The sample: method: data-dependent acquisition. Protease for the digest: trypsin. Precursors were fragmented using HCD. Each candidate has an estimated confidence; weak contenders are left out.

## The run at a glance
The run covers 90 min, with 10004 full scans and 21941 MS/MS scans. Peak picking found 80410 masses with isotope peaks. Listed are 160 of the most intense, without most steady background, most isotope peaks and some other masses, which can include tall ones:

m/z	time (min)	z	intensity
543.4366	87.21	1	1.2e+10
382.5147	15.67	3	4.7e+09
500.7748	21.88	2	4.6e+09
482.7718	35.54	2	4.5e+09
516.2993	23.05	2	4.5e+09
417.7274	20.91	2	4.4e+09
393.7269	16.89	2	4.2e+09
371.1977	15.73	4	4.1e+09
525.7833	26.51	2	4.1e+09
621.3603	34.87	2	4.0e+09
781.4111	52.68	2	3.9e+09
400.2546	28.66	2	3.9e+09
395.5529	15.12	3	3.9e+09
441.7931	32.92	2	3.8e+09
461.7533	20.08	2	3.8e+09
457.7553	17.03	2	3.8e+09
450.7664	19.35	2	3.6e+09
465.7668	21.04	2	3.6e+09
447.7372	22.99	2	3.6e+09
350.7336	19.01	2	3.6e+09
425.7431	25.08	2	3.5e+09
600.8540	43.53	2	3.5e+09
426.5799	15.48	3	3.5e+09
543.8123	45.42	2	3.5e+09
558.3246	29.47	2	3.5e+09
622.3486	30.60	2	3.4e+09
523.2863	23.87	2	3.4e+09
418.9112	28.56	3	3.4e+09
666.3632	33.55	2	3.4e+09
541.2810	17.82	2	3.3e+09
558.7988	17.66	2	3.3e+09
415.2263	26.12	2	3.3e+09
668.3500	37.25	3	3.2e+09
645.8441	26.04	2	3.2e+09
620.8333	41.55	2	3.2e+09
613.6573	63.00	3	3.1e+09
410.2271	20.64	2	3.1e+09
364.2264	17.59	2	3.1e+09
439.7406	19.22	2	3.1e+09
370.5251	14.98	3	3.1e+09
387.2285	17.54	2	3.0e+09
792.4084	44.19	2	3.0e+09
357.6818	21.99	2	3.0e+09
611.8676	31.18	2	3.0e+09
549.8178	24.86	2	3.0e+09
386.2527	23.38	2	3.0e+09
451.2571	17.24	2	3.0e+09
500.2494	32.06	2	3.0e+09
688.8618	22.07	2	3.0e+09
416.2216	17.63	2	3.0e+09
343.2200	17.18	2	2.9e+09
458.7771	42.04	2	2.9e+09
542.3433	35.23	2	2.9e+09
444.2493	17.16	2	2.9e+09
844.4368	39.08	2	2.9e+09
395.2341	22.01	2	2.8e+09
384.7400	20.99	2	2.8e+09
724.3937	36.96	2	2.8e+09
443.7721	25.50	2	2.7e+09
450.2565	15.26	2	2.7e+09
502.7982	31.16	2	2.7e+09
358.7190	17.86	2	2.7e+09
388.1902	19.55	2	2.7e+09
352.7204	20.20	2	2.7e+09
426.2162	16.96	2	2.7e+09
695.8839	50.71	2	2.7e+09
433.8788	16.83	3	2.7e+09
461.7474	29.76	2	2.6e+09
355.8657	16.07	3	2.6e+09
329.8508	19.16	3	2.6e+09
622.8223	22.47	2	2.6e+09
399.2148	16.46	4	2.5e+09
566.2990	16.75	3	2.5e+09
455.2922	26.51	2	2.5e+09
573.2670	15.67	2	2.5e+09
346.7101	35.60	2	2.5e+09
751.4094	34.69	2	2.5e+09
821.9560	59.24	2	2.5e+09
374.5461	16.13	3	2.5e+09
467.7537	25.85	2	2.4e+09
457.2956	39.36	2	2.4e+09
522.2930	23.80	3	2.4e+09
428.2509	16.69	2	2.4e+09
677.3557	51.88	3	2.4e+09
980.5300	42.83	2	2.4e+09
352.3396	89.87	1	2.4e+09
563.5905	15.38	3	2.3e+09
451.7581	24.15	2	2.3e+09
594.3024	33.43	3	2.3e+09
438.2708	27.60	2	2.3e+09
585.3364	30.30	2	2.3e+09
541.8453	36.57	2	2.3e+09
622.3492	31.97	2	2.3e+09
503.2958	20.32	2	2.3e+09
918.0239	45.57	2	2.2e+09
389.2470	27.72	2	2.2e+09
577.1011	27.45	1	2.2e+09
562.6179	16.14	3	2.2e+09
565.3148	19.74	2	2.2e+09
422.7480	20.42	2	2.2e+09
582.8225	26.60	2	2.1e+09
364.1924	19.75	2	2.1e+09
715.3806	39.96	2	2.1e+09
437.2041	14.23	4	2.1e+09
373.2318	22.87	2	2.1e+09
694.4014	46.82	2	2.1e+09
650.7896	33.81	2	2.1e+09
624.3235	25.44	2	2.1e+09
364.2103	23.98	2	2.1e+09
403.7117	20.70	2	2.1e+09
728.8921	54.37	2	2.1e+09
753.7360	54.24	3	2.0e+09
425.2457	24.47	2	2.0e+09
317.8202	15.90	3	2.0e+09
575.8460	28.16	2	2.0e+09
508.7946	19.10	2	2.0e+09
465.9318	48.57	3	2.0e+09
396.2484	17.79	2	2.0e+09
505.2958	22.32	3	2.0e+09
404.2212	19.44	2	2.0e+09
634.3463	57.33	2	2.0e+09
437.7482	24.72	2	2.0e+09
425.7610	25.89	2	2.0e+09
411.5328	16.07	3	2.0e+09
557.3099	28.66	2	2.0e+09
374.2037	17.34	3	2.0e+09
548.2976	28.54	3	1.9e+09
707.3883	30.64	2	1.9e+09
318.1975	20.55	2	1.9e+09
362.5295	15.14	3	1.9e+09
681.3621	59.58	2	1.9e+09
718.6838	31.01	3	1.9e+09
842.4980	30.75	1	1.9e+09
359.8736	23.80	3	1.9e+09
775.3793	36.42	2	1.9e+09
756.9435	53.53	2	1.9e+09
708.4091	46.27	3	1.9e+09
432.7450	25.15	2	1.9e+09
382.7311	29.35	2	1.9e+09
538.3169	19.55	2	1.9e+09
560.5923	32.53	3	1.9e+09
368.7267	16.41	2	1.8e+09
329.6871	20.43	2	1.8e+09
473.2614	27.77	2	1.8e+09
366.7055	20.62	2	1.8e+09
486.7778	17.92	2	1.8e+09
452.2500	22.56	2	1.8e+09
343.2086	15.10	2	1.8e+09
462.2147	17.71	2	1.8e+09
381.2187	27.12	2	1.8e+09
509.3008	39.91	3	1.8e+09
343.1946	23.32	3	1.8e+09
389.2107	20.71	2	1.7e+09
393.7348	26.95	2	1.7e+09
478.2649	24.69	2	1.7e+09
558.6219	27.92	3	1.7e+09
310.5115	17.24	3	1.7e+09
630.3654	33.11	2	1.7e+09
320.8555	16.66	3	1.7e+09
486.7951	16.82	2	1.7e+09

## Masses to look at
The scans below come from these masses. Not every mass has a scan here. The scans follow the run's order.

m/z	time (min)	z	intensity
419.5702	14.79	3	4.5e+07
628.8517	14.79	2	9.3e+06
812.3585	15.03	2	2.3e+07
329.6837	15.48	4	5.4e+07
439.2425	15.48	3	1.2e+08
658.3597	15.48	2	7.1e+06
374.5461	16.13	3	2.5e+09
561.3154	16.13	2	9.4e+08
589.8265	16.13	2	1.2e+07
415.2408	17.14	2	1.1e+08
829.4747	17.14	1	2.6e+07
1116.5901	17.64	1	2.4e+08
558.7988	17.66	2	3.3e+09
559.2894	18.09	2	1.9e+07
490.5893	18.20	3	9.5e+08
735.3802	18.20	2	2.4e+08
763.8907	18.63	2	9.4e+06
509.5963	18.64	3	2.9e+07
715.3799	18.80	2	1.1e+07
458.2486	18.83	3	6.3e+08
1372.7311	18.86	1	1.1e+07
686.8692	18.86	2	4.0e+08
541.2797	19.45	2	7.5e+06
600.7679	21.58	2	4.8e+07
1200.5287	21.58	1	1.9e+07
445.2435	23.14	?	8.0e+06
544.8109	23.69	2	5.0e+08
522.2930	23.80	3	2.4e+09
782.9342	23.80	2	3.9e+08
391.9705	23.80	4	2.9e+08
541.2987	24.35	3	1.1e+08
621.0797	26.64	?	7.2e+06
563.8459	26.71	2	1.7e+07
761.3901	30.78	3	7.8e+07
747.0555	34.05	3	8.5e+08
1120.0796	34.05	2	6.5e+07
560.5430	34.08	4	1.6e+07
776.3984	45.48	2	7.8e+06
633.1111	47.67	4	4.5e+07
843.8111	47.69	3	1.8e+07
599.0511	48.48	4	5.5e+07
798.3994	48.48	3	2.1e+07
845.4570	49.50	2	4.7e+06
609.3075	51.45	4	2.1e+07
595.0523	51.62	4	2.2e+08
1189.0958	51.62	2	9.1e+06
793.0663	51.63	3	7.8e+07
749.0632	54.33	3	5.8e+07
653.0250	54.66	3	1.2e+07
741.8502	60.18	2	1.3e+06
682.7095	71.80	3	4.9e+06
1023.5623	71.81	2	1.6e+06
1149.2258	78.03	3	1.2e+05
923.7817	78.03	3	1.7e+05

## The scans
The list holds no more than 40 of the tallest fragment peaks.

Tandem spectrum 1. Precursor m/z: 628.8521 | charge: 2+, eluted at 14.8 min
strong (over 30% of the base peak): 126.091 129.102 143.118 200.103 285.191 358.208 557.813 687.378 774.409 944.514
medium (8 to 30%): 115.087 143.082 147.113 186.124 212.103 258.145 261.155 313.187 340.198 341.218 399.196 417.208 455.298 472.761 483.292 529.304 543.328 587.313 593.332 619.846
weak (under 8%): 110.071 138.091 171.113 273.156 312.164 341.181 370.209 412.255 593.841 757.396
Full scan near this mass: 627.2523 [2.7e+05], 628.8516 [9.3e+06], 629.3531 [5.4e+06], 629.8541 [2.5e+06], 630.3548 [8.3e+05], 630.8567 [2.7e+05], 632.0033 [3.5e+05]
Top candidate: AAGIK[Acetyl]SGSGKPNK (90%)
Annotated peaks: y1 147.113, y2 261.155, y3 358.208, y5 543.328, y7 687.378, y8 774.409, y9 944.514, y9 2+ 472.761, y10 2+ 529.304, y11 2+ 557.813, y12 2+ 593.332, b2 143.082, b3 200.103, b4 313.187, b5 483.292, y1-H2O 129.102, y3-H2O 340.198, y3-NH3 341.181, a2 115.087, a4 285.191, a5 455.298, precursor-H2O 2+ 619.846, internal-GI 171.113, internal-GK 186.124, internal-PN 212.103, internal-K[Acetyl]S 258.145, internal-SGK 273.156, internal-GIK[Acetyl] 341.218, internal-SGKP 370.209, internal-AGIK[Acetyl] 412.255, Imm-K(ac)-NH3 126.091, Imm-K(ac) 143.118

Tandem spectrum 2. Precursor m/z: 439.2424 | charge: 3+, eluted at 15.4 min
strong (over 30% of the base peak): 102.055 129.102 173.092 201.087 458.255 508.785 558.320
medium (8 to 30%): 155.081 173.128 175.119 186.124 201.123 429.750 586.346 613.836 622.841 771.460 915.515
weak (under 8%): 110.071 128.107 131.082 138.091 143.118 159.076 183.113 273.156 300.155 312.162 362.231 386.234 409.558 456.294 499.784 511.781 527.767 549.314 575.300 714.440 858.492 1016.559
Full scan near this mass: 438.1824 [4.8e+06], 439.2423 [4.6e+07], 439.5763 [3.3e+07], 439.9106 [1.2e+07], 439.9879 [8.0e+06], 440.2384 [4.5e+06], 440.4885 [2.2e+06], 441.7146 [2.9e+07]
Top candidate: AEVTGSGKKPWR (99%)
Annotated peaks: y1 175.119, y3 458.255, y4 586.346, y5 714.440, y6 771.460, y6 2+ 386.234, y7 858.492, y7 2+ 429.750, y8 915.515, y9 1016.559, y9 2+ 508.785, y10 2+ 558.320, y11 2+ 622.841, b2 201.087, b3 300.155, y9-H2O 2+ 499.784, y10-H2O 2+ 549.314, y11-H2O 2+ 613.836, a2 173.092, internal-TG-CO 131.082, internal-TG 159.076, internal-VT-CO 173.128, internal-VT-H2O 183.113, internal-GK 186.124, internal-VT 201.123, internal-SGK 273.156, Imm-E 102.055

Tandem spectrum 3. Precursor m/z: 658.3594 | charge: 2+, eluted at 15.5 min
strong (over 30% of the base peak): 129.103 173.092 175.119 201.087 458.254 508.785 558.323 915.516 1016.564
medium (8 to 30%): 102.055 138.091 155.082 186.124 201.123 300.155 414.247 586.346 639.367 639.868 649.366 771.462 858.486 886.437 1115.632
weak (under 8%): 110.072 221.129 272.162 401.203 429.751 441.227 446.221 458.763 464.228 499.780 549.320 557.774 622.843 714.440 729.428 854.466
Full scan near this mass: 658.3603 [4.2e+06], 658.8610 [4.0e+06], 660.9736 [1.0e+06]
Same neutral mass as scan 2, in a different charge state and at about the same time. The peaks in common include scan 2's y6, y7, y7 2+, y8, y9, y9 2+, y10 2+ and y11 2+.
Top candidate: AEVTGSGKKPWR (99%)
Annotated peaks: y1 175.119, y3 458.254, y4 586.346, y5 714.440, y6 771.462, y7 858.486, y7 2+ 429.751, y8 915.516, y9 1016.564, y9 2+ 508.785, y10 1115.632, y10 2+ 558.323, y11 2+ 622.843, b2 201.087, b3 300.155, b4 401.203, y3-NH3 441.227, y9-H2O 2+ 499.780, y10-H2O 2+ 549.320, a2 173.092, a3 272.162, internal-GK 186.124, internal-VT 201.123, Imm-E 102.055

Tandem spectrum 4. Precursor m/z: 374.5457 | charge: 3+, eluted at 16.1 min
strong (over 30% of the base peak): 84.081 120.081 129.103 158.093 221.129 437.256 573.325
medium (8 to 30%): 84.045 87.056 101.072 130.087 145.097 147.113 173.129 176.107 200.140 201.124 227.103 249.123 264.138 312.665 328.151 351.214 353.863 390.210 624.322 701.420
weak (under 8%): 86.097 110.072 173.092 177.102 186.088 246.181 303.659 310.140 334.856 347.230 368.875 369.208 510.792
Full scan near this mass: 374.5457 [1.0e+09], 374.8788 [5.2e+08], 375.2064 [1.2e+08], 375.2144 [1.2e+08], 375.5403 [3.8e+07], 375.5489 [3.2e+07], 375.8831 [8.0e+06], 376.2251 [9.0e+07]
Top candidate: TFTAKPETVK (99%)
Annotated peaks: y1 147.113, y2 246.181, y3 347.230, y5 573.325, y6 701.420, y6 2+ 351.214, y8 2+ 437.256, y9 2+ 510.792, b2 249.123, y1-H2O 129.103, y1-NH3 130.087, a2 221.129, internal-TA-CO 145.097, internal-TA 173.092, internal-TV-CO 173.129, internal-AK 200.140, internal-TV 201.124, internal-PE 227.103, internal-PET-H2O 310.140, internal-PET 328.151, Imm-E-H2O 84.045, Imm-K-NH3 84.081, Imm-F 120.081

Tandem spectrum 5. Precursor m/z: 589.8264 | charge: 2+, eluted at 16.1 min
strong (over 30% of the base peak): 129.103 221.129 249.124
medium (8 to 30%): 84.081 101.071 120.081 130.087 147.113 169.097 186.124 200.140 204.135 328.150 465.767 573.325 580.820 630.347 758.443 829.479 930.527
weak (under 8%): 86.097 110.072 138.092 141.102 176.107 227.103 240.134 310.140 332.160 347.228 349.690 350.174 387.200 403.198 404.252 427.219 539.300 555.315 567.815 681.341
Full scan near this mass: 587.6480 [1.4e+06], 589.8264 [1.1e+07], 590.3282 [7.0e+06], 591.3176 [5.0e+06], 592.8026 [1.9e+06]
Against scan 4, this peptide measures about 57.02 Da heavier. Recurring here: scan 4's b2, y1, y3 and y5. Moved by the same mass, divided by the ion's charge: that scan's y6 to 758.443, y8 2+ to 465.767, y9 2+ to 539.300.
Top candidate: TFTAK[Carbamidomethyl]PETVK (55%) / TFTAKPE[Carbamidomethyl]TVK (15%)
Annotated peaks (best match): y1 147.113, y3 347.228, y5 573.325, y6 758.443, y7 829.479, y8 930.527, y8 2+ 465.767, y9 2+ 539.300, b2 249.124, b3 350.174, y1-H2O 129.103, y1-NH3 130.087, y5-H2O 555.315, b3-H2O 332.160, b4-H2O 403.198, a2 221.129, precursor-H2O 2+ 580.820, internal-PE 227.103, internal-PET-H2O 310.140, internal-PET 328.150, internal-PETV 427.219, Imm-K-NH3 84.081, Imm-F 120.081

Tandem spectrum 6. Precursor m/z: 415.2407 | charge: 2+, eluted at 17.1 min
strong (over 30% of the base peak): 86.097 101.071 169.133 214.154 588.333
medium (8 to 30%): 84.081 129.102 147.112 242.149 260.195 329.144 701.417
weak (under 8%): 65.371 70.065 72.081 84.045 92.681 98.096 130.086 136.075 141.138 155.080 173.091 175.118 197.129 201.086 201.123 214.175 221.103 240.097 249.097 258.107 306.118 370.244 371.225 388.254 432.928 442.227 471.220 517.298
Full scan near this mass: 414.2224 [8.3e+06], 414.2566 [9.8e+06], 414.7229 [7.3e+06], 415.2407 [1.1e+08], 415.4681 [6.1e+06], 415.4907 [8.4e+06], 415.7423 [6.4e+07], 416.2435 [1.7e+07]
Top candidate: [Carbamidomethyl]-AIAEQLK (85%)
Annotated peaks: y1 147.112, y2 260.195, y3 388.254, y4 517.298, y5 588.333, y6 701.417, b2 242.149, b4 442.227, y1-H2O 129.102, y1-NH3 130.086, y3-H2O 370.244, y3-NH3 371.225, a1 101.071, a2 214.154, internal-AE-CO 173.091, internal-AE 201.086, internal-EQ-H2O 240.097, internal-EQ 258.107, internal-AEQ 329.144, Imm-E-H2O 84.045, Imm-K-NH3 84.081, Imm-L/I 86.097

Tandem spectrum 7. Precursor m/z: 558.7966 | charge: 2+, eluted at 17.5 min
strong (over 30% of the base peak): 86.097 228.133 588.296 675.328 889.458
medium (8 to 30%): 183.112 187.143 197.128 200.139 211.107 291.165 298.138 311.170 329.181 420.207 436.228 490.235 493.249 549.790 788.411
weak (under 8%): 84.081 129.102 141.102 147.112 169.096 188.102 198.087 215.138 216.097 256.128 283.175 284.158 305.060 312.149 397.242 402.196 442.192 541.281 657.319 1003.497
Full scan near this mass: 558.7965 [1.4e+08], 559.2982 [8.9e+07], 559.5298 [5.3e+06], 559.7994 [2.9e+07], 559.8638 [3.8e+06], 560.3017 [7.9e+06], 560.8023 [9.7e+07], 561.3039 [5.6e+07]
Top candidate: LNTLSPAEGSK (99%)
Annotated peaks: y1 147.112, y3 291.165, y4 420.207, y6 588.296, y7 675.328, y8 788.411, y9 889.458, y10 1003.497, b2 228.133, b3 329.181, y1-H2O 129.102, y4-H2O 402.196, y7-H2O 657.319, y9-H2O 2+ 436.228, y10-H2O 2+ 493.249, b2-NH3 211.107, b3-H2O 311.170, a2 200.139, precursor-H2O 2+ 549.790, internal-PA-CO 141.102, internal-PA 169.096, internal-TL-CO 187.143, internal-NT-CO 188.102, internal-TL-H2O 197.128, internal-NT-H2O 198.087, internal-TL 215.138, internal-NT 216.097, internal-SPA 256.128, internal-PAE 298.138, internal-PAEGS 442.192, Imm-K-NH3 84.081, Imm-L/I 86.097

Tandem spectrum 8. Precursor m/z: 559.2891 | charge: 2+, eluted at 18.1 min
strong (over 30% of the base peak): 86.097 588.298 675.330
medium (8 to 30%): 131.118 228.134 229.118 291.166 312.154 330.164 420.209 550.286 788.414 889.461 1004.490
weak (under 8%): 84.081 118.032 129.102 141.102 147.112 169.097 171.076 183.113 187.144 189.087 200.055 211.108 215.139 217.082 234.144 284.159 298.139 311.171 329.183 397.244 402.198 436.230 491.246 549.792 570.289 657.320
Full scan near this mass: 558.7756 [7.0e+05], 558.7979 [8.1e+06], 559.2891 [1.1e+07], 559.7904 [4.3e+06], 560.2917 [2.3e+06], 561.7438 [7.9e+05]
Relative to scan 7, the neutral mass is about 0.98 Da heavier. Shared peaks include scan 7's y1, y3, y4, y6, y7, y8 and y9. Moved by the same mass: that scan's b2 to 229.118, b3 to 330.164, y10 to 1004.490.
Top candidate: LN[Deamidated]TLSPAEGSK (98%)
Annotated peaks: y1 147.112, y2 234.144, y3 291.166, y4 420.209, y5 491.246, y6 588.298, y7 675.330, y8 788.414, y9 889.461, y10 1004.490, b2 229.118, b3 330.164, y1-H2O 129.102, y4-H2O 402.198, y6-H2O 570.289, y7-H2O 657.320, y9-H2O 2+ 436.230, b2-H2O 211.108, b3-H2O 312.154, precursor-H2O 2+ 550.286, internal-PA-CO 141.102, internal-PA 169.097, internal-TL-CO 187.144, internal-N[Deamidated]T-CO 189.087, internal-TL 215.139, internal-N[Deamidated]T 217.082, internal-PAE 298.139, Imm-K-NH3 84.081, Imm-L/I 86.097

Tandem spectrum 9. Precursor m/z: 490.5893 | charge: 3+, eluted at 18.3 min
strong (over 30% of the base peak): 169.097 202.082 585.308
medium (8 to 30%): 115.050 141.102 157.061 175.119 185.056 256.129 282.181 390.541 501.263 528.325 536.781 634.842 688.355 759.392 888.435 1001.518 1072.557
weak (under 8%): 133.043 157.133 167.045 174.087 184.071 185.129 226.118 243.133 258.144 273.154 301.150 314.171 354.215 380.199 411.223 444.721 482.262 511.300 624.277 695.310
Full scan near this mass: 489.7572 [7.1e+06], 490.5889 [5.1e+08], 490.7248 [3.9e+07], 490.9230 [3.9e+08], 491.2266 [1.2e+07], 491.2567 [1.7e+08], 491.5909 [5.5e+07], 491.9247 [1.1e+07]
Top candidate: SNVPALEAC[Carbamidomethyl]PQKR (99%)
Annotated peaks: y1 175.119, y4 528.325, y5 688.355, y6 759.392, y6 2+ 380.199, y7 888.435, y7 2+ 444.721, y8 1001.518, y8 2+ 501.263, y9 1072.557, y9 2+ 536.781, y10 2+ 585.308, y10 3+ 390.541, y11 2+ 634.842, b2 202.082, b3 301.150, y4-NH3 511.300, b2-H2O 184.071, b2-NH3 185.056, a2 174.087, a3 273.154, internal-PA-CO 141.102, internal-AL-CO 157.133, internal-PA 169.097, internal-AL 185.129, internal-PQ 226.118, internal-LE 243.133, internal-PAL 282.181, internal-ALE 314.171, internal-PQK 354.215, internal-PALE 411.223, internal-PALEA 482.262, Imm-C(cam) 133.043

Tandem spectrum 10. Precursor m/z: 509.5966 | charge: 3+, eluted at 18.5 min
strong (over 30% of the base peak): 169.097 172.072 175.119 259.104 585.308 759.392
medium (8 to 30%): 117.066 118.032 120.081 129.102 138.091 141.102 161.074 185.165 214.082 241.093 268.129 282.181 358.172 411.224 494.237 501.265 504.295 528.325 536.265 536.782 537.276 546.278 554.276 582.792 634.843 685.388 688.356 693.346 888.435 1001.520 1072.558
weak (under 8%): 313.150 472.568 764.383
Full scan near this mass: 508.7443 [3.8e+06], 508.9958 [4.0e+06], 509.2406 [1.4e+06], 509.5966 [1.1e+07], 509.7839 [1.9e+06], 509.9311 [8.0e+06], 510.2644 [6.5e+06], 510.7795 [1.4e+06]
Against scan 9, the neutral mass is about 57.02 Da heavier. Shared peaks include scan 9's y6, y7, y8, y8 2+, y9, y9 2+, y10 2+ and y11 2+. Moved by the same mass: that scan's b2 to 259.104, b3 to 358.172.
Top candidate: [Carbamidomethyl]-SNVPALEAC[Carbamidomethyl]PQKR (70%)
Annotated peaks: y1 175.119, y4 528.325, y5 688.356, y6 759.392, y7 888.435, y8 1001.520, y8 2+ 501.265, y9 1072.558, y9 2+ 536.782, y10 2+ 585.308, y11 2+ 634.843, b2 259.104, b3 358.172, b2-H2O 241.093, a1 117.066, internal-PA-CO 141.102, internal-PA 169.097, internal-PAL 282.181, internal-PALE 411.224

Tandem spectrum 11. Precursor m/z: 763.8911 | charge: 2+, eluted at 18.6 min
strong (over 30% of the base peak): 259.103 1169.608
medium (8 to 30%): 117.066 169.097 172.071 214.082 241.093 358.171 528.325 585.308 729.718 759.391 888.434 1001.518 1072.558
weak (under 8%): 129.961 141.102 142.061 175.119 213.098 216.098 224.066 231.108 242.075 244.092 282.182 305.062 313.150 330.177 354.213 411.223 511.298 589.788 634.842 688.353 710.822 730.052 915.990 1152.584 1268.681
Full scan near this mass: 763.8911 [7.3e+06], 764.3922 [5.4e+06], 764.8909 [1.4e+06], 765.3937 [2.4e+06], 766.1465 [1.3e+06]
Compared with scan 9, the neutral mass is about 57.02 Da heavier. Recurring here: that scan's y4, y5, y6, y7, y8, y9, y10 2+ and y11 2+. Shifted by that mass: that scan's b2 to 259.103, b3 to 358.171.
Top candidate: [Carbamidomethyl]-SNVPALEAC[Carbamidomethyl]PQKR (70%)
Annotated peaks: y1 175.119, y4 528.325, y5 688.353, y6 759.391, y7 888.434, y8 1001.518, y9 1072.558, y10 1169.608, y10 2+ 585.308, y11 1268.681, y11 2+ 634.842, b2 259.103, b3 358.171, y4-NH3 511.298, y10-NH3 1152.584, b2-H2O 241.093, b2-NH3 242.075, a1 117.066, a2 231.108, a3 330.177, internal-PA-CO 141.102, internal-PA 169.097, internal-PAL 282.182, internal-PQK 354.213, internal-PALE 411.223

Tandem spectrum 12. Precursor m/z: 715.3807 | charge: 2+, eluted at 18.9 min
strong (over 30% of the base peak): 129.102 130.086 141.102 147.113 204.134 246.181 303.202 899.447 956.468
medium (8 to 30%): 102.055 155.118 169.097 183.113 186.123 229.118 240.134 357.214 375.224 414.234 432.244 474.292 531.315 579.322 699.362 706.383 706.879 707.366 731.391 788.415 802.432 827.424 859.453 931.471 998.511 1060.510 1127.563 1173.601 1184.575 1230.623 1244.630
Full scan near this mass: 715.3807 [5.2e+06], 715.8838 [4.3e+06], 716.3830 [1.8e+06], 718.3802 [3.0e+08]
Top candidate: unknown

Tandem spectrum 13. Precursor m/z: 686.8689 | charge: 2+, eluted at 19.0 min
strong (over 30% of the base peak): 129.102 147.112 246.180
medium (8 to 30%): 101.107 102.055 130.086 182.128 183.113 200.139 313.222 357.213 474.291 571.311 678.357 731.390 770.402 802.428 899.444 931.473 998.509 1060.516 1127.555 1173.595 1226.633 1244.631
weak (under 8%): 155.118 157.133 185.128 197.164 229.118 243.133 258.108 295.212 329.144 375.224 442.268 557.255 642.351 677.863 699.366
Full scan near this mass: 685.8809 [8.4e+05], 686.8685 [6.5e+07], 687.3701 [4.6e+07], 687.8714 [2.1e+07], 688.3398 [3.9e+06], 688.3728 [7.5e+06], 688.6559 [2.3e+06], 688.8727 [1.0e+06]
Top candidate: KALEEAGAEVEVK (99%)
Annotated peaks: y1 147.112, y2 246.180, y3 375.224, y4 474.291, y7 731.390, y8 802.428, y9 931.473, y10 1060.516, y11 1173.595, y12 1244.631, b2 200.139, b3 313.222, b4 442.268, b5 571.311, b6 642.351, b7 699.366, b8 770.402, b9 899.444, b10 998.509, b11 1127.555, b12 1226.633, y1-H2O 129.102, y1-NH3 130.086, y3-H2O 357.213, b2-H2O 182.128, b2-NH3 183.113, b3-H2O 295.212, a1 101.107, precursor-H2O 2+ 677.863, precursor-NH3 2+ 678.357, internal-AL-CO 157.133, internal-AL 185.128, internal-EV 229.118, internal-LE 243.133, internal-EAG 258.108, internal-EAGA 329.144, Imm-E 102.055

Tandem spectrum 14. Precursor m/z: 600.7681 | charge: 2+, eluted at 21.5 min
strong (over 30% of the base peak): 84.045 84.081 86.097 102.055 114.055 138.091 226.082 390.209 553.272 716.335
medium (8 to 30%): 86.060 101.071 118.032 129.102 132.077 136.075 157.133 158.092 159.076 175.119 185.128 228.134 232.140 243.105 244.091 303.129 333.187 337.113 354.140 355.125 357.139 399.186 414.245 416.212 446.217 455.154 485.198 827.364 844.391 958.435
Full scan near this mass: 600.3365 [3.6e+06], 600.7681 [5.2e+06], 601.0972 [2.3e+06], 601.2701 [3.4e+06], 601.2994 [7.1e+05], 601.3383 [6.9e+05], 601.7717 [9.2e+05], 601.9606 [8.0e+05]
Top candidate: [Acetyl]-AENQYYGTGR (99%)
Annotated peaks: y1 175.119, y2 232.140, y3 333.187, y4 390.209, y5 553.272, y6 716.335, y7 844.391, y8 958.435, b1 114.055, b3 357.139, b4 485.198, y1-NH3 158.092, y7-NH3 827.364, a1 86.060, internal-GT 159.076, internal-EN-H2O 226.082, internal-EN 244.091, Imm-E-H2O 84.045, Imm-Q 101.071, Imm-E 102.055, Imm-Y 136.075

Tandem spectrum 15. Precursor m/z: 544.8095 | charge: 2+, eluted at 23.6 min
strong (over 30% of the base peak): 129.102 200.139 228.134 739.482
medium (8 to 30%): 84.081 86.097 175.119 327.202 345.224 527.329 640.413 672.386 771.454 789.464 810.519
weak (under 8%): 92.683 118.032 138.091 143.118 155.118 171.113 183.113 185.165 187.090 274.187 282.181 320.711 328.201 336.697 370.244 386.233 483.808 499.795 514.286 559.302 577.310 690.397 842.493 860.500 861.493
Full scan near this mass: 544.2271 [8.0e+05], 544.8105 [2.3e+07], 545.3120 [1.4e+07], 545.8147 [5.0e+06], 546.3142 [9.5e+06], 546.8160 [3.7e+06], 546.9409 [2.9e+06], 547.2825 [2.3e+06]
Top candidate: no peptide assigned

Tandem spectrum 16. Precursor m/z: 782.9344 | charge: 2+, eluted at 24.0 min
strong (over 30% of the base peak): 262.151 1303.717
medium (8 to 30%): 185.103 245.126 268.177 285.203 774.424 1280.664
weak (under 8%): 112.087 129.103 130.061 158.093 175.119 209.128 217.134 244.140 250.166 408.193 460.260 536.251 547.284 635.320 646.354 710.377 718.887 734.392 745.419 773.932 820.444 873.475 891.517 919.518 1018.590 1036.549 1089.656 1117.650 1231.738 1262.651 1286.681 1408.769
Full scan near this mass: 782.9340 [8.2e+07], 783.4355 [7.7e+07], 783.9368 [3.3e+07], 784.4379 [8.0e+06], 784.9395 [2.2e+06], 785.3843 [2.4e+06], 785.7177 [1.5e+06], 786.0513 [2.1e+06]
Top candidate: KRPFYQVVVADSR (99%)
Annotated peaks: y1 175.119, y2 262.151, y5 547.284, y6 646.354, y7 745.419, y8 873.475, y9 1036.549, y11 1280.664, y12 2+ 718.887, b2 285.203, b6 820.444, b7 919.518, b7 2+ 460.260, b8 1018.590, b9 1117.650, b11 1303.717, y1-NH3 158.093, y2-H2O 244.140, y2-NH3 245.126, y11-H2O 1262.651, y12-NH3 2+ 710.377, b2-NH3 268.177, b11-NH3 1286.681, a7 891.517, a9 1089.656, precursor-H2O 2+ 773.932, precursor-NH3 2+ 774.424, internal-PFY 408.193, internal-PFYQ 536.251, internal-PFYQV 635.320, internal-PFYQVV 734.392, Imm-R-NH3 112.087

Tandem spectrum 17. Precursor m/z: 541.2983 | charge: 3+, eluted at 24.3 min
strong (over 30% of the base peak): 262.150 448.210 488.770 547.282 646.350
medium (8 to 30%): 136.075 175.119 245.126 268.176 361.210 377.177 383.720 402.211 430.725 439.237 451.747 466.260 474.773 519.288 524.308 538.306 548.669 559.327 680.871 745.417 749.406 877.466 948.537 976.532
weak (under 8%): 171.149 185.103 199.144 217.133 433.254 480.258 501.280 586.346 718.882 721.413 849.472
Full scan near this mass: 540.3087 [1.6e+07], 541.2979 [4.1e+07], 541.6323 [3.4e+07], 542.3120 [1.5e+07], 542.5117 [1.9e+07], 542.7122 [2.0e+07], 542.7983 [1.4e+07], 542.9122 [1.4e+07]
Relative to scan 16, the neutral mass is about 57.02 Da heavier. Shared peaks include scan 16's y1, y2, y5, y6, y7 and y12 2+. Shifted by that mass, divided by the ion's charge: scan 16's b6 to 877.466, b7 to 976.532, b7 2+ to 488.770.
Top candidate: [Carbamidomethyl]-KRPFYQVVVADSR (60%) / K[Carbamidomethyl]RPFYQVVVADSR (25%)
Annotated peaks (best match): y1 175.119, y2 262.150, y3 377.177, y4 448.210, y5 547.282, y6 646.350, y7 745.417, y12 2+ 718.882, b4 586.346, b5 749.406, b6 877.466, b6 2+ 439.237, b7 976.532, b7 2+ 488.770, b8 2+ 538.306, b11 2+ 680.871, y2-NH3 245.126, b6-NH3 2+ 430.725, b7-NH3 2+ 480.258, a5 721.413, a6 849.472, a7 948.537, internal-VV-CO 171.149, internal-VV 199.144, Imm-Y 136.075

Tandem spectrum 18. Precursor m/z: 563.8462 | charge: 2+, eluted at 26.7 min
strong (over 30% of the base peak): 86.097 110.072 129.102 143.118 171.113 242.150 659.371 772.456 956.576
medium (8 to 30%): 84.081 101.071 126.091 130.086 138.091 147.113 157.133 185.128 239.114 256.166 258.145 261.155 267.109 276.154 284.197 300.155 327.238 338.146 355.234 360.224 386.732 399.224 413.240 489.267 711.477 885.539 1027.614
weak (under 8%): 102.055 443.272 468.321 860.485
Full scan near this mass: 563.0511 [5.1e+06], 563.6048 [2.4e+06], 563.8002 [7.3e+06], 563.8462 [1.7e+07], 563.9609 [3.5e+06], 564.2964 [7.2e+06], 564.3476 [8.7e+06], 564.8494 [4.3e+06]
Top candidate: VAALIK[Acetyl]EVNK (90%)
Annotated peaks: y1 147.113, y2 261.155, y3 360.224, y4 489.267, y5 659.371, y6 772.456, y6 2+ 386.732, y7 885.539, y7 2+ 443.272, y8 956.576, y9 1027.614, b2 171.113, b3 242.150, b4 355.234, b5 468.321, y1-H2O 129.102, y1-NH3 130.086, a2 143.118, a4 327.238, internal-AL-CO 157.133, internal-AL 185.128, internal-AAL 256.166, internal-IK[Acetyl] 284.197, internal-K[Acetyl]E 300.155, internal-K[Acetyl]EV 399.224, internal-IK[Acetyl]E 413.240, Imm-K-NH3 84.081, Imm-L/I 86.097, Imm-E 102.055, Imm-K(ac)-NH3 126.091

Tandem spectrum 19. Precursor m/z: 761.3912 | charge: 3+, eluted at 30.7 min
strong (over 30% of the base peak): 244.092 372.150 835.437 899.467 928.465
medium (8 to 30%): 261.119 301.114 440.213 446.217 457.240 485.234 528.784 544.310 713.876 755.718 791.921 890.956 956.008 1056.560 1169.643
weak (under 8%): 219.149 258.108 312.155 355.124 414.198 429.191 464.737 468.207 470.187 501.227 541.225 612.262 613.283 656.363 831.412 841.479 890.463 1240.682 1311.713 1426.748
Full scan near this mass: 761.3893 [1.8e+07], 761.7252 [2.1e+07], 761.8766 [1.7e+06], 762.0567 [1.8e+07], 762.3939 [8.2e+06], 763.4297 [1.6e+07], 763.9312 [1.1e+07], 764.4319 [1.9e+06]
Top candidate: unidentified

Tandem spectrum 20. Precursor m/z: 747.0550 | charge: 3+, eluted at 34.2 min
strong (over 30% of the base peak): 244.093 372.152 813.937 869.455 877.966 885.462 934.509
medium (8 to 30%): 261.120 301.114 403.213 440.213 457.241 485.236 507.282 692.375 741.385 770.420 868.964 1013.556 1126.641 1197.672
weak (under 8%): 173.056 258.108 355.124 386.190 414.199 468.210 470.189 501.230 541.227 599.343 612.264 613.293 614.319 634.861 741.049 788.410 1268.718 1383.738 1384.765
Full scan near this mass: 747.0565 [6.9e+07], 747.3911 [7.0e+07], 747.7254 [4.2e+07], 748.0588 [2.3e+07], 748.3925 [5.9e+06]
Top candidate: AGDQIQSGVDAAIKPGNTLPMR (99%)
Annotated peaks: y3 403.213, y7 788.410, y8 885.462, y9 1013.556, y9 2+ 507.282, y10 1126.641, y11 1197.672, y11 2+ 599.343, y12 1268.718, y12 2+ 634.861, y13 1383.738, y13 2+ 692.375, y15 2+ 770.420, y16 2+ 813.937, y17 2+ 877.966, y18 2+ 934.509, b3 244.093, b4 372.152, b5 485.236, b6 613.293, y3-NH3 386.190, y17-H2O 2+ 868.964, y17-NH3 2+ 869.455, b4-NH3 355.124, b5-NH3 468.210, a5 457.241, precursor-H2O 3+ 741.049, precursor-NH3 3+ 741.385, internal-GD 173.056, internal-DAA 258.108, internal-GDQ 301.114, internal-GDQI 414.199

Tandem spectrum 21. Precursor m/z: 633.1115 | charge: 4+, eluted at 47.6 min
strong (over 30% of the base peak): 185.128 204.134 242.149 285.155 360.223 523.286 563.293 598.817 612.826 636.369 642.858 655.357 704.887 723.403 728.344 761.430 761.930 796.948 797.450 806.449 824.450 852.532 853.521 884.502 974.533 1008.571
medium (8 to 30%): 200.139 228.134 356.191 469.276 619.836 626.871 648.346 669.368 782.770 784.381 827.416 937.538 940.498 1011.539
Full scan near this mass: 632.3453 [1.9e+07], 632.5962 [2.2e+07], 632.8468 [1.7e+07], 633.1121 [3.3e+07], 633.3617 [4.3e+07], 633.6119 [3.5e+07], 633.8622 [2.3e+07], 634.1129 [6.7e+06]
Top candidate: IAGINIPDHK[Acetyl]HAVIALTSIYGVGK (80%)
Annotated peaks: y2 204.134, y4 360.223, y5 523.286, y6 636.369, y7 723.403, y8 824.450, y9 937.538, y10 1008.571, y18 2+ 974.533, b2 185.128, b3 242.149, b5 469.276, b11 2+ 619.836, b12 2+ 655.357, b13 2+ 704.887, b14 2+ 761.430, b15 2+ 796.948, internal-IN-CO 200.139, internal-IN 228.134, internal-GIN 285.155, internal-AGIN 356.191, internal-PDHK[Acetyl]HA 728.344, b14 2+ M+1 761.930, b15 2+ M+1 797.450

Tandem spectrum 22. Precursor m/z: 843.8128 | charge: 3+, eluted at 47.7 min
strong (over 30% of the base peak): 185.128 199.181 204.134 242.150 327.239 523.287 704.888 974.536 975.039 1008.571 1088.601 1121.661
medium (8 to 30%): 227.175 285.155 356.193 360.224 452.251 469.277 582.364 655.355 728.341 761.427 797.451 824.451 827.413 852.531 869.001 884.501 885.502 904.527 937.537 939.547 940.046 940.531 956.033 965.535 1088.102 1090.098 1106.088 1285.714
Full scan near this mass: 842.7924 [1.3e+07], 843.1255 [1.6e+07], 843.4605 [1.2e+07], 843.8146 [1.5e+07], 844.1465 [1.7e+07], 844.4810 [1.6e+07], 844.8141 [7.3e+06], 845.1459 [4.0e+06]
Top candidate: IAGINIPDHK[Acetyl]HAVIALTSIYGVGK (75%)
Annotated peaks: y2 204.134, y4 360.224, y5 523.287, y8 824.451, y9 937.537, y10 1008.571, y11 1121.661, y18 2+ 974.536, y20 2+ 1088.102, b2 185.128, b3 242.150, b5 469.277, b6 582.364, b12 2+ 655.355, b13 2+ 704.888, b14 2+ 761.427, y18-H2O 2+ 965.535, b5-NH3 452.251, internal-GIN 285.155, internal-AGIN 356.193, y18 2+ M+1 975.039, y20 2+ M+1 1088.601

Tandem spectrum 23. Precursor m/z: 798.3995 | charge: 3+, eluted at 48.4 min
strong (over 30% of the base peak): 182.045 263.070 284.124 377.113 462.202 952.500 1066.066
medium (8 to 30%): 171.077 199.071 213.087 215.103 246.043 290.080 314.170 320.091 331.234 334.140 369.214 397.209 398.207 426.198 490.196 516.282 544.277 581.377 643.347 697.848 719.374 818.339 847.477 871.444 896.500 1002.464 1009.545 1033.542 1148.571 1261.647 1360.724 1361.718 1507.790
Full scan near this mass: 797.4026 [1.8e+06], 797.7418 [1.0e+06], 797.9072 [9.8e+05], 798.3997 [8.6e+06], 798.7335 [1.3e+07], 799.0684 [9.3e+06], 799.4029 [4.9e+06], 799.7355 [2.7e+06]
Top candidate: DM[Oxidation]GGLPDALFVIDADHEHIAIK (99%)
Annotated peaks: y3 331.234, y5 581.377, y7 847.477, y9 1033.542, y10 1148.571, y11 1261.647, y12 1360.724, y13 1507.790, y17 2+ 952.500, y20 2+ 1066.066, b2 263.070, b3 320.091, b4 377.113, b5 490.196, b2-CH4SO 199.071, b5-CH4SO 426.198, a5 462.202, internal-PD 213.087, internal-PDA 284.124, internal-LPDA 397.209, internal-PDALF 544.277, internal-PDALFV 643.347, y12 M+1 1361.718

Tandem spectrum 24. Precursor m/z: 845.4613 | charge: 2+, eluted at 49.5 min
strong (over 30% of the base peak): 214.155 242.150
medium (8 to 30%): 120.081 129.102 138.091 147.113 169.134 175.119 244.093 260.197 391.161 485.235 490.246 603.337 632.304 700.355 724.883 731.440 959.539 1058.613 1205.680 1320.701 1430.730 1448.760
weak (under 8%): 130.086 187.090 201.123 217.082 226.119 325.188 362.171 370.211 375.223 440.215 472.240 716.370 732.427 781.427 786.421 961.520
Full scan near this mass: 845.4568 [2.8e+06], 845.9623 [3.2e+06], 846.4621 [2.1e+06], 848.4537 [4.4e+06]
Top candidate: [Carbamidomethyl]-ALQDFVIDKIDDLK (85%)
Annotated peaks: y1 147.113, y2 260.197, y3 375.223, y4 490.246, y5 603.337, y8 959.539, y9 1058.613, y10 1205.680, y11 1320.701, y12 1448.760, y12 2+ 724.883, y13 2+ 781.427, b2 242.150, b3 370.211, b4 485.235, b5 632.304, b12 1430.730, y1-H2O 129.102, y1-NH3 130.086, y4-H2O 472.240, y12-NH3 2+ 716.370, a2 214.155, internal-QD 244.093, internal-DFV 362.171, internal-QDF 391.161, Imm-F 120.081

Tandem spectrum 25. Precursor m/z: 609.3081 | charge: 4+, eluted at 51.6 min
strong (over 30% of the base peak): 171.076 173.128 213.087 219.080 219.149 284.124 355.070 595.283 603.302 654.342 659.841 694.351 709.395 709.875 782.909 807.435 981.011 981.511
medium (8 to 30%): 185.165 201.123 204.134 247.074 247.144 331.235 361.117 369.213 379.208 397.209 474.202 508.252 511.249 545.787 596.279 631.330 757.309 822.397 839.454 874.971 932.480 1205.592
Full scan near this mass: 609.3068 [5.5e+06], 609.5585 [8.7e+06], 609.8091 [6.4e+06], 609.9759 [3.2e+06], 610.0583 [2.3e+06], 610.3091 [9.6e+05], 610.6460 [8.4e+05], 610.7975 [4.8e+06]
Top candidate: DMGGLPDALFVIDADHEH[Carbamidomethyl]IAIK (25%) / DMGGLPDALFVIDADH[Carbamidomethyl]EHIAIK (25%) / DMGGLPDALFVIDADHE[Carbamidomethyl]HIAIK (10%) / DMGGLPDALFVIDAD[Carbamidomethyl]HEHIAIK (10%)
Annotated peaks (best match): y3 331.235, y9 2+ 545.787, y10 1205.592, y10 2+ 603.302, y11 2+ 659.841, y13 2+ 782.909, y14 2+ 839.454, y15 2+ 874.971, y16 2+ 932.480, y17 2+ 981.011, y17 3+ 654.342, b2 247.074, b4 361.117, b5 474.202, a2 219.080, internal-PDA 284.124, internal-H[Carbamidomethyl]IA 379.208, internal-LPDA 397.209, internal-EH[Carbamidomethyl]IA 508.252, y17 2+ M+1 981.511

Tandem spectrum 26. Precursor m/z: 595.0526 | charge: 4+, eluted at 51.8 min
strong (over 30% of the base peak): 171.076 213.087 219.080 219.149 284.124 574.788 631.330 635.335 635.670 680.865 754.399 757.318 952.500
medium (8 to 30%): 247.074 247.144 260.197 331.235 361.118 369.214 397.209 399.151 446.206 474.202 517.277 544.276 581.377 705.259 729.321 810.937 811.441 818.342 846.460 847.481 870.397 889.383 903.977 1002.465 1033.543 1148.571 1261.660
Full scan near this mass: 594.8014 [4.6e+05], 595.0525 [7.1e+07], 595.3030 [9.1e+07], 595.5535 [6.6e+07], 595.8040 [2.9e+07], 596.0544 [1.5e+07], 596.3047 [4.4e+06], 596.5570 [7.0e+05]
Relative to scan 23, the neutral mass is about 16.00 Da lighter. The peaks in common include that scan's y3, y5, y7, y9, y10, y11 and y17 2+. Shifted by that mass: scan 23's b2 to 247.074, b4 to 361.118, b5 to 474.202.
Top candidate: DMGGLPDALFVIDADHEHIAIK (99%)
Annotated peaks: y2 260.197, y3 331.235, y5 581.377, y7 847.481, y9 1033.543, y9 2+ 517.277, y10 1148.571, y10 2+ 574.788, y11 1261.660, y11 2+ 631.330, y12 2+ 680.865, y13 2+ 754.399, y14 2+ 810.937, y15 2+ 846.460, y16 2+ 903.977, y17 2+ 952.500, y17 3+ 635.335, b2 247.074, b4 361.118, b5 474.202, b8 757.318, b9 870.397, a2 219.080, a5 446.206, a8 729.321, internal-PD 213.087, internal-FV-CO 219.149, internal-FV 247.144, internal-PDA 284.124, internal-LPDA 397.209, internal-PDALF 544.276, y17 3+ M+1 635.670, y14 2+ M+1 811.441

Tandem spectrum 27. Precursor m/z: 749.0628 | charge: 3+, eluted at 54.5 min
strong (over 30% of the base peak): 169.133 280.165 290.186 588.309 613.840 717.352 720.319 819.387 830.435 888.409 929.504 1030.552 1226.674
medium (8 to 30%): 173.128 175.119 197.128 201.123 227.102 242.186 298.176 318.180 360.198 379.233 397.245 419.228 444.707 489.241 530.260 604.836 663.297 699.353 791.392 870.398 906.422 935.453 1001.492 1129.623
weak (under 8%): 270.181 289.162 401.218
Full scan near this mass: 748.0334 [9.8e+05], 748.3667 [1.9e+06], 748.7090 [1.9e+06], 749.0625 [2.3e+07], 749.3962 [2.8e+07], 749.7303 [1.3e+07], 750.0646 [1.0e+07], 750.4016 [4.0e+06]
Top candidate: [Carbamidomethyl]-IFTEDGVSIPVTVIEVEANR (75%)
Annotated peaks: y1 175.119, y2 289.162, y3 360.198, y4 489.241, y5 588.309, y6 717.352, y7 830.435, y8 929.504, y9 1030.552, y10 1129.623, y11 1226.674, y11 2+ 613.840, b2 318.180, b3 419.228, b5 663.297, b6 720.319, b7 819.387, b8 906.422, y11-H2O 2+ 604.836, b3-H2O 401.218, b4-H2O 530.260, b8-H2O 888.409, b9-H2O 1001.492, a2 290.186, a7 791.392, internal-PV-CO 169.133, internal-SI-CO 173.128, internal-PV 197.128, internal-SI 201.123, internal-SIP-H2O 280.165, internal-SIP 298.176, internal-VSIP 397.245

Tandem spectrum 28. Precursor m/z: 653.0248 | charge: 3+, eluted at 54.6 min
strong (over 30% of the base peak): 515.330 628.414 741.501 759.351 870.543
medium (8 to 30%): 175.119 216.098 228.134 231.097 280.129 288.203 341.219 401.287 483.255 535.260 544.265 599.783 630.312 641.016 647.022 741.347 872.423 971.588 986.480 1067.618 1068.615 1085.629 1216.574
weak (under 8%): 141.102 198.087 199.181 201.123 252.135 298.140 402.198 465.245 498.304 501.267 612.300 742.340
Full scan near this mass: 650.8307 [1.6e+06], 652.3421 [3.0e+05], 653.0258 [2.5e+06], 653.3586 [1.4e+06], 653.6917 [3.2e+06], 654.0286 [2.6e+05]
Top candidate: [Carbamidomethyl]-EKSVEELNTELLNLLR (60%) / EK[Carbamidomethyl]SVEELNTELLNLLR (10%) / E[Carbamidomethyl]KSVEELNTELLNLLR (5%)
Annotated peaks (best match): y1 175.119, y2 288.203, y3 401.287, y4 515.330, y5 628.414, y6 741.501, y7 870.543, y8 971.588, y9 1085.629, b3 402.198, b4 501.267, b5 630.312, b6 759.351, b8 986.480, b9 2+ 544.265, b10 1216.574, y4-NH3 498.304, y9-H2O 1067.618, y9-NH3 1068.615, b2-NH3 298.140, b4-H2O 483.255, b5-H2O 612.300, b6-H2O 741.347, b9-H2O 2+ 535.260, b10-H2O 2+ 599.783, precursor-H2O 3+ 647.022, internal-NT-H2O 198.087, internal-NT 216.098, internal-LN 228.134, internal-TE 231.097, internal-LLN 341.219

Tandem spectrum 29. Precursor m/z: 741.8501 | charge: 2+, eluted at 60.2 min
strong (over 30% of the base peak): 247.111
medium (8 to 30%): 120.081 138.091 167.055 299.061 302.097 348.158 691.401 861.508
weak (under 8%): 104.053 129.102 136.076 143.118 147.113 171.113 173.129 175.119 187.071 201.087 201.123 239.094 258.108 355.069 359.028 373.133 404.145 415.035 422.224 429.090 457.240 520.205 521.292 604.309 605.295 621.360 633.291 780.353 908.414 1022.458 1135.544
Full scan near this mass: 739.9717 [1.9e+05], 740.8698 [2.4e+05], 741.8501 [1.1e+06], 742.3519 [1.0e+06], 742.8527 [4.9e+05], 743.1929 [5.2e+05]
Top candidate: DGEAFLFGANITPM (99%)
Annotated peaks: y2 247.111, y3 348.158, b3 302.097, b4 373.133, b5 520.205, b6 633.291, b7 780.353, b9 908.414, b10 1022.458, b11 1135.544, a6 605.295, internal-GE 187.071, internal-EA 201.087, internal-GEA 258.108, Imm-M 104.053, Imm-F 120.081

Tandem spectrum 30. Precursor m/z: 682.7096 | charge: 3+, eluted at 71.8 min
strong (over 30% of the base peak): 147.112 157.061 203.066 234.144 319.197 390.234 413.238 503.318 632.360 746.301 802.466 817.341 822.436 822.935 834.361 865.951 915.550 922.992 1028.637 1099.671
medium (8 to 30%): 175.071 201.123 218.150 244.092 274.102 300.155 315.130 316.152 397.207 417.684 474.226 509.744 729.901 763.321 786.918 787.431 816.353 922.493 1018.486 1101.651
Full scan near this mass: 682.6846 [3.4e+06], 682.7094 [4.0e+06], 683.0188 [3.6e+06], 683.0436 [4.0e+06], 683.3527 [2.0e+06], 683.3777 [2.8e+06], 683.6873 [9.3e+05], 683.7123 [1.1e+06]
Top candidate: QYDINEAIALLK[Acetyl]ELATAK (90%)
Annotated peaks: y1 147.112, y2 218.150, y3 319.197, y4 390.234, y5 503.318, y6 632.360, y7 802.466, y8 915.550, y9 1028.637, y10 1099.671, b6 763.321, b7 834.361, b9 1018.486, y2-NH3 201.123, b6-NH3 746.301, b7-H2O 816.353, b7-NH3 817.341, internal-NE 244.092, internal-K[Acetyl]E 300.155, internal-NEA 315.130, internal-LK[Acetyl]E 413.238

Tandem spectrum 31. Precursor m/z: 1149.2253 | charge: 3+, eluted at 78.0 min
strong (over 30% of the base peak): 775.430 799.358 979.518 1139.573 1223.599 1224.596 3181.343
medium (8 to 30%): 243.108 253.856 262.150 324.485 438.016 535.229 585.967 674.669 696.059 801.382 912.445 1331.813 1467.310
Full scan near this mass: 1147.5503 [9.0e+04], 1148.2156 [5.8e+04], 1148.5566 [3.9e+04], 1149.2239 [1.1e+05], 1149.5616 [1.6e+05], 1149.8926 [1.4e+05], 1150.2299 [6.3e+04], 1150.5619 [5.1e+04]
Top candidate: [Carbamidomethyl]-NAQGELEIQVGDEVDVALDAVEDGFGETLLSR (15%) / [Carbamidomethyl]-NAQGEIEIQVGDEVDVALDAVEDGFGETLLSR (15%)
Annotated peaks (best match): y2 262.150, y7 775.430, y9 979.518, y11 1223.599, b2 243.108, b7 799.358, b8 912.445, b10 1139.573, y11 M+1 1224.596

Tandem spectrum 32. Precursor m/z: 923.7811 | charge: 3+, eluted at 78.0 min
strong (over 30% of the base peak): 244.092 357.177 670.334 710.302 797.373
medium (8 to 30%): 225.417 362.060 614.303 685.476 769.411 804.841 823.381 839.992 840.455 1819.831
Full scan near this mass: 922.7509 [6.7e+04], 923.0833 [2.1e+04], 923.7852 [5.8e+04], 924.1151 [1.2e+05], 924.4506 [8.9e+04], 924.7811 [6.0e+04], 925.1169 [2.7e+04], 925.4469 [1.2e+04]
Top candidate: DQIIEAVSAMSVM[Oxidation]DVVELISAM[Oxidation]EEK (45%) / DQIIEAVSAM[Oxidation]SVMDVVELISAM[Oxidation]EEK (45%)
Annotated peaks (best match): y6 710.302, y7 823.381, b2 244.092, b3 357.177, b6 670.334, b7 769.411

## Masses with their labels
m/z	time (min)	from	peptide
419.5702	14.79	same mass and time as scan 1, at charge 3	AAGIK[Acetyl]SGSGKPNK
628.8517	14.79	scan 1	AAGIK[Acetyl]SGSGKPNK
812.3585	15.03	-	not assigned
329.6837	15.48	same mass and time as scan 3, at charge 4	AEVTGSGKKPWR
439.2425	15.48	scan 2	AEVTGSGKKPWR
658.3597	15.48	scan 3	AEVTGSGKKPWR
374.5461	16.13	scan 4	TFTAKPETVK
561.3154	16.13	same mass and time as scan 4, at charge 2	TFTAKPETVK
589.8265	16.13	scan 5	TFTAK[Carbamidomethyl]PETVK (uncertain)
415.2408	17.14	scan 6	[Carbamidomethyl]-AIAEQLK
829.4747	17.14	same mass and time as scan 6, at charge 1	[Carbamidomethyl]-AIAEQLK
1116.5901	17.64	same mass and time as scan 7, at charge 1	LNTLSPAEGSK
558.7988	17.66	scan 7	LNTLSPAEGSK
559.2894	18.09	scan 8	LN[Deamidated]TLSPAEGSK
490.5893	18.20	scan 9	SNVPALEAC[Carbamidomethyl]PQKR
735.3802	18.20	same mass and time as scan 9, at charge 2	SNVPALEAC[Carbamidomethyl]PQKR
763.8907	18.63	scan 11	[Carbamidomethyl]-SNVPALEAC[Carbamidomethyl]PQKR (uncertain)
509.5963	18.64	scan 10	[Carbamidomethyl]-SNVPALEAC[Carbamidomethyl]PQKR (uncertain)
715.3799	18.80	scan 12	not assigned
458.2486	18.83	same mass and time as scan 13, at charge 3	KALEEAGAEVEVK
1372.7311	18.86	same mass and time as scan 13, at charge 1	KALEEAGAEVEVK
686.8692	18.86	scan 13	KALEEAGAEVEVK
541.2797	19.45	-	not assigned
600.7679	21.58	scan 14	[Acetyl]-AENQYYGTGR
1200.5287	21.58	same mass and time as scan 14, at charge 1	[Acetyl]-AENQYYGTGR
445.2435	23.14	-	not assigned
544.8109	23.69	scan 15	not assigned
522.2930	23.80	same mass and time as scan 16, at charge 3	KRPFYQVVVADSR
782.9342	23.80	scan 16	KRPFYQVVVADSR
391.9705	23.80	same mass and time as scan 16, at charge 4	KRPFYQVVVADSR
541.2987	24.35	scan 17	[Carbamidomethyl]-KRPFYQVVVADSR (site uncertain)
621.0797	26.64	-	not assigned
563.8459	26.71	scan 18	VAALIK[Acetyl]EVNK
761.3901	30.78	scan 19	not assigned
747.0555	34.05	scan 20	AGDQIQSGVDAAIKPGNTLPMR
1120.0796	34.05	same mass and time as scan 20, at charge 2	AGDQIQSGVDAAIKPGNTLPMR
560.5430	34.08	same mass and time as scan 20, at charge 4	AGDQIQSGVDAAIKPGNTLPMR
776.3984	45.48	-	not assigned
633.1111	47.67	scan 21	IAGINIPDHK[Acetyl]HAVIALTSIYGVGK (uncertain)
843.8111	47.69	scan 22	IAGINIPDHK[Acetyl]HAVIALTSIYGVGK (uncertain)
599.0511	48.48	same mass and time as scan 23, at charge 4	DM[Oxidation]GGLPDALFVIDADHEHIAIK
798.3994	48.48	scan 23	DM[Oxidation]GGLPDALFVIDADHEHIAIK
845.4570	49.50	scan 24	[Carbamidomethyl]-ALQDFVIDKIDDLK
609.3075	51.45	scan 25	DMGGLPDALFVIDADHEH[Carbamidomethyl]IAIK (only a guess)
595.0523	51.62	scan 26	DMGGLPDALFVIDADHEHIAIK
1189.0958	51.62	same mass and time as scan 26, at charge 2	DMGGLPDALFVIDADHEHIAIK
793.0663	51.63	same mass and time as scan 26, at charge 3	DMGGLPDALFVIDADHEHIAIK
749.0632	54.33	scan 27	[Carbamidomethyl]-IFTEDGVSIPVTVIEVEANR (uncertain)
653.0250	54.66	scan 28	[Carbamidomethyl]-EKSVEELNTELLNLLR (uncertain)
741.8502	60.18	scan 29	DGEAFLFGANITPM
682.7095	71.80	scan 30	QYDINEAIALLK[Acetyl]ELATAK
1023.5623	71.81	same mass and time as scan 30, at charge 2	QYDINEAIALLK[Acetyl]ELATAK
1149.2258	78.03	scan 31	[Carbamidomethyl]-NAQGELEIQVGDEVDVALDAVEDGFGETLLSR (only a guess)
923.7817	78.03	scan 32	DQIIEAVSAMSVM[Oxidation]DVVELISAM[Oxidation]EEK (site uncertain)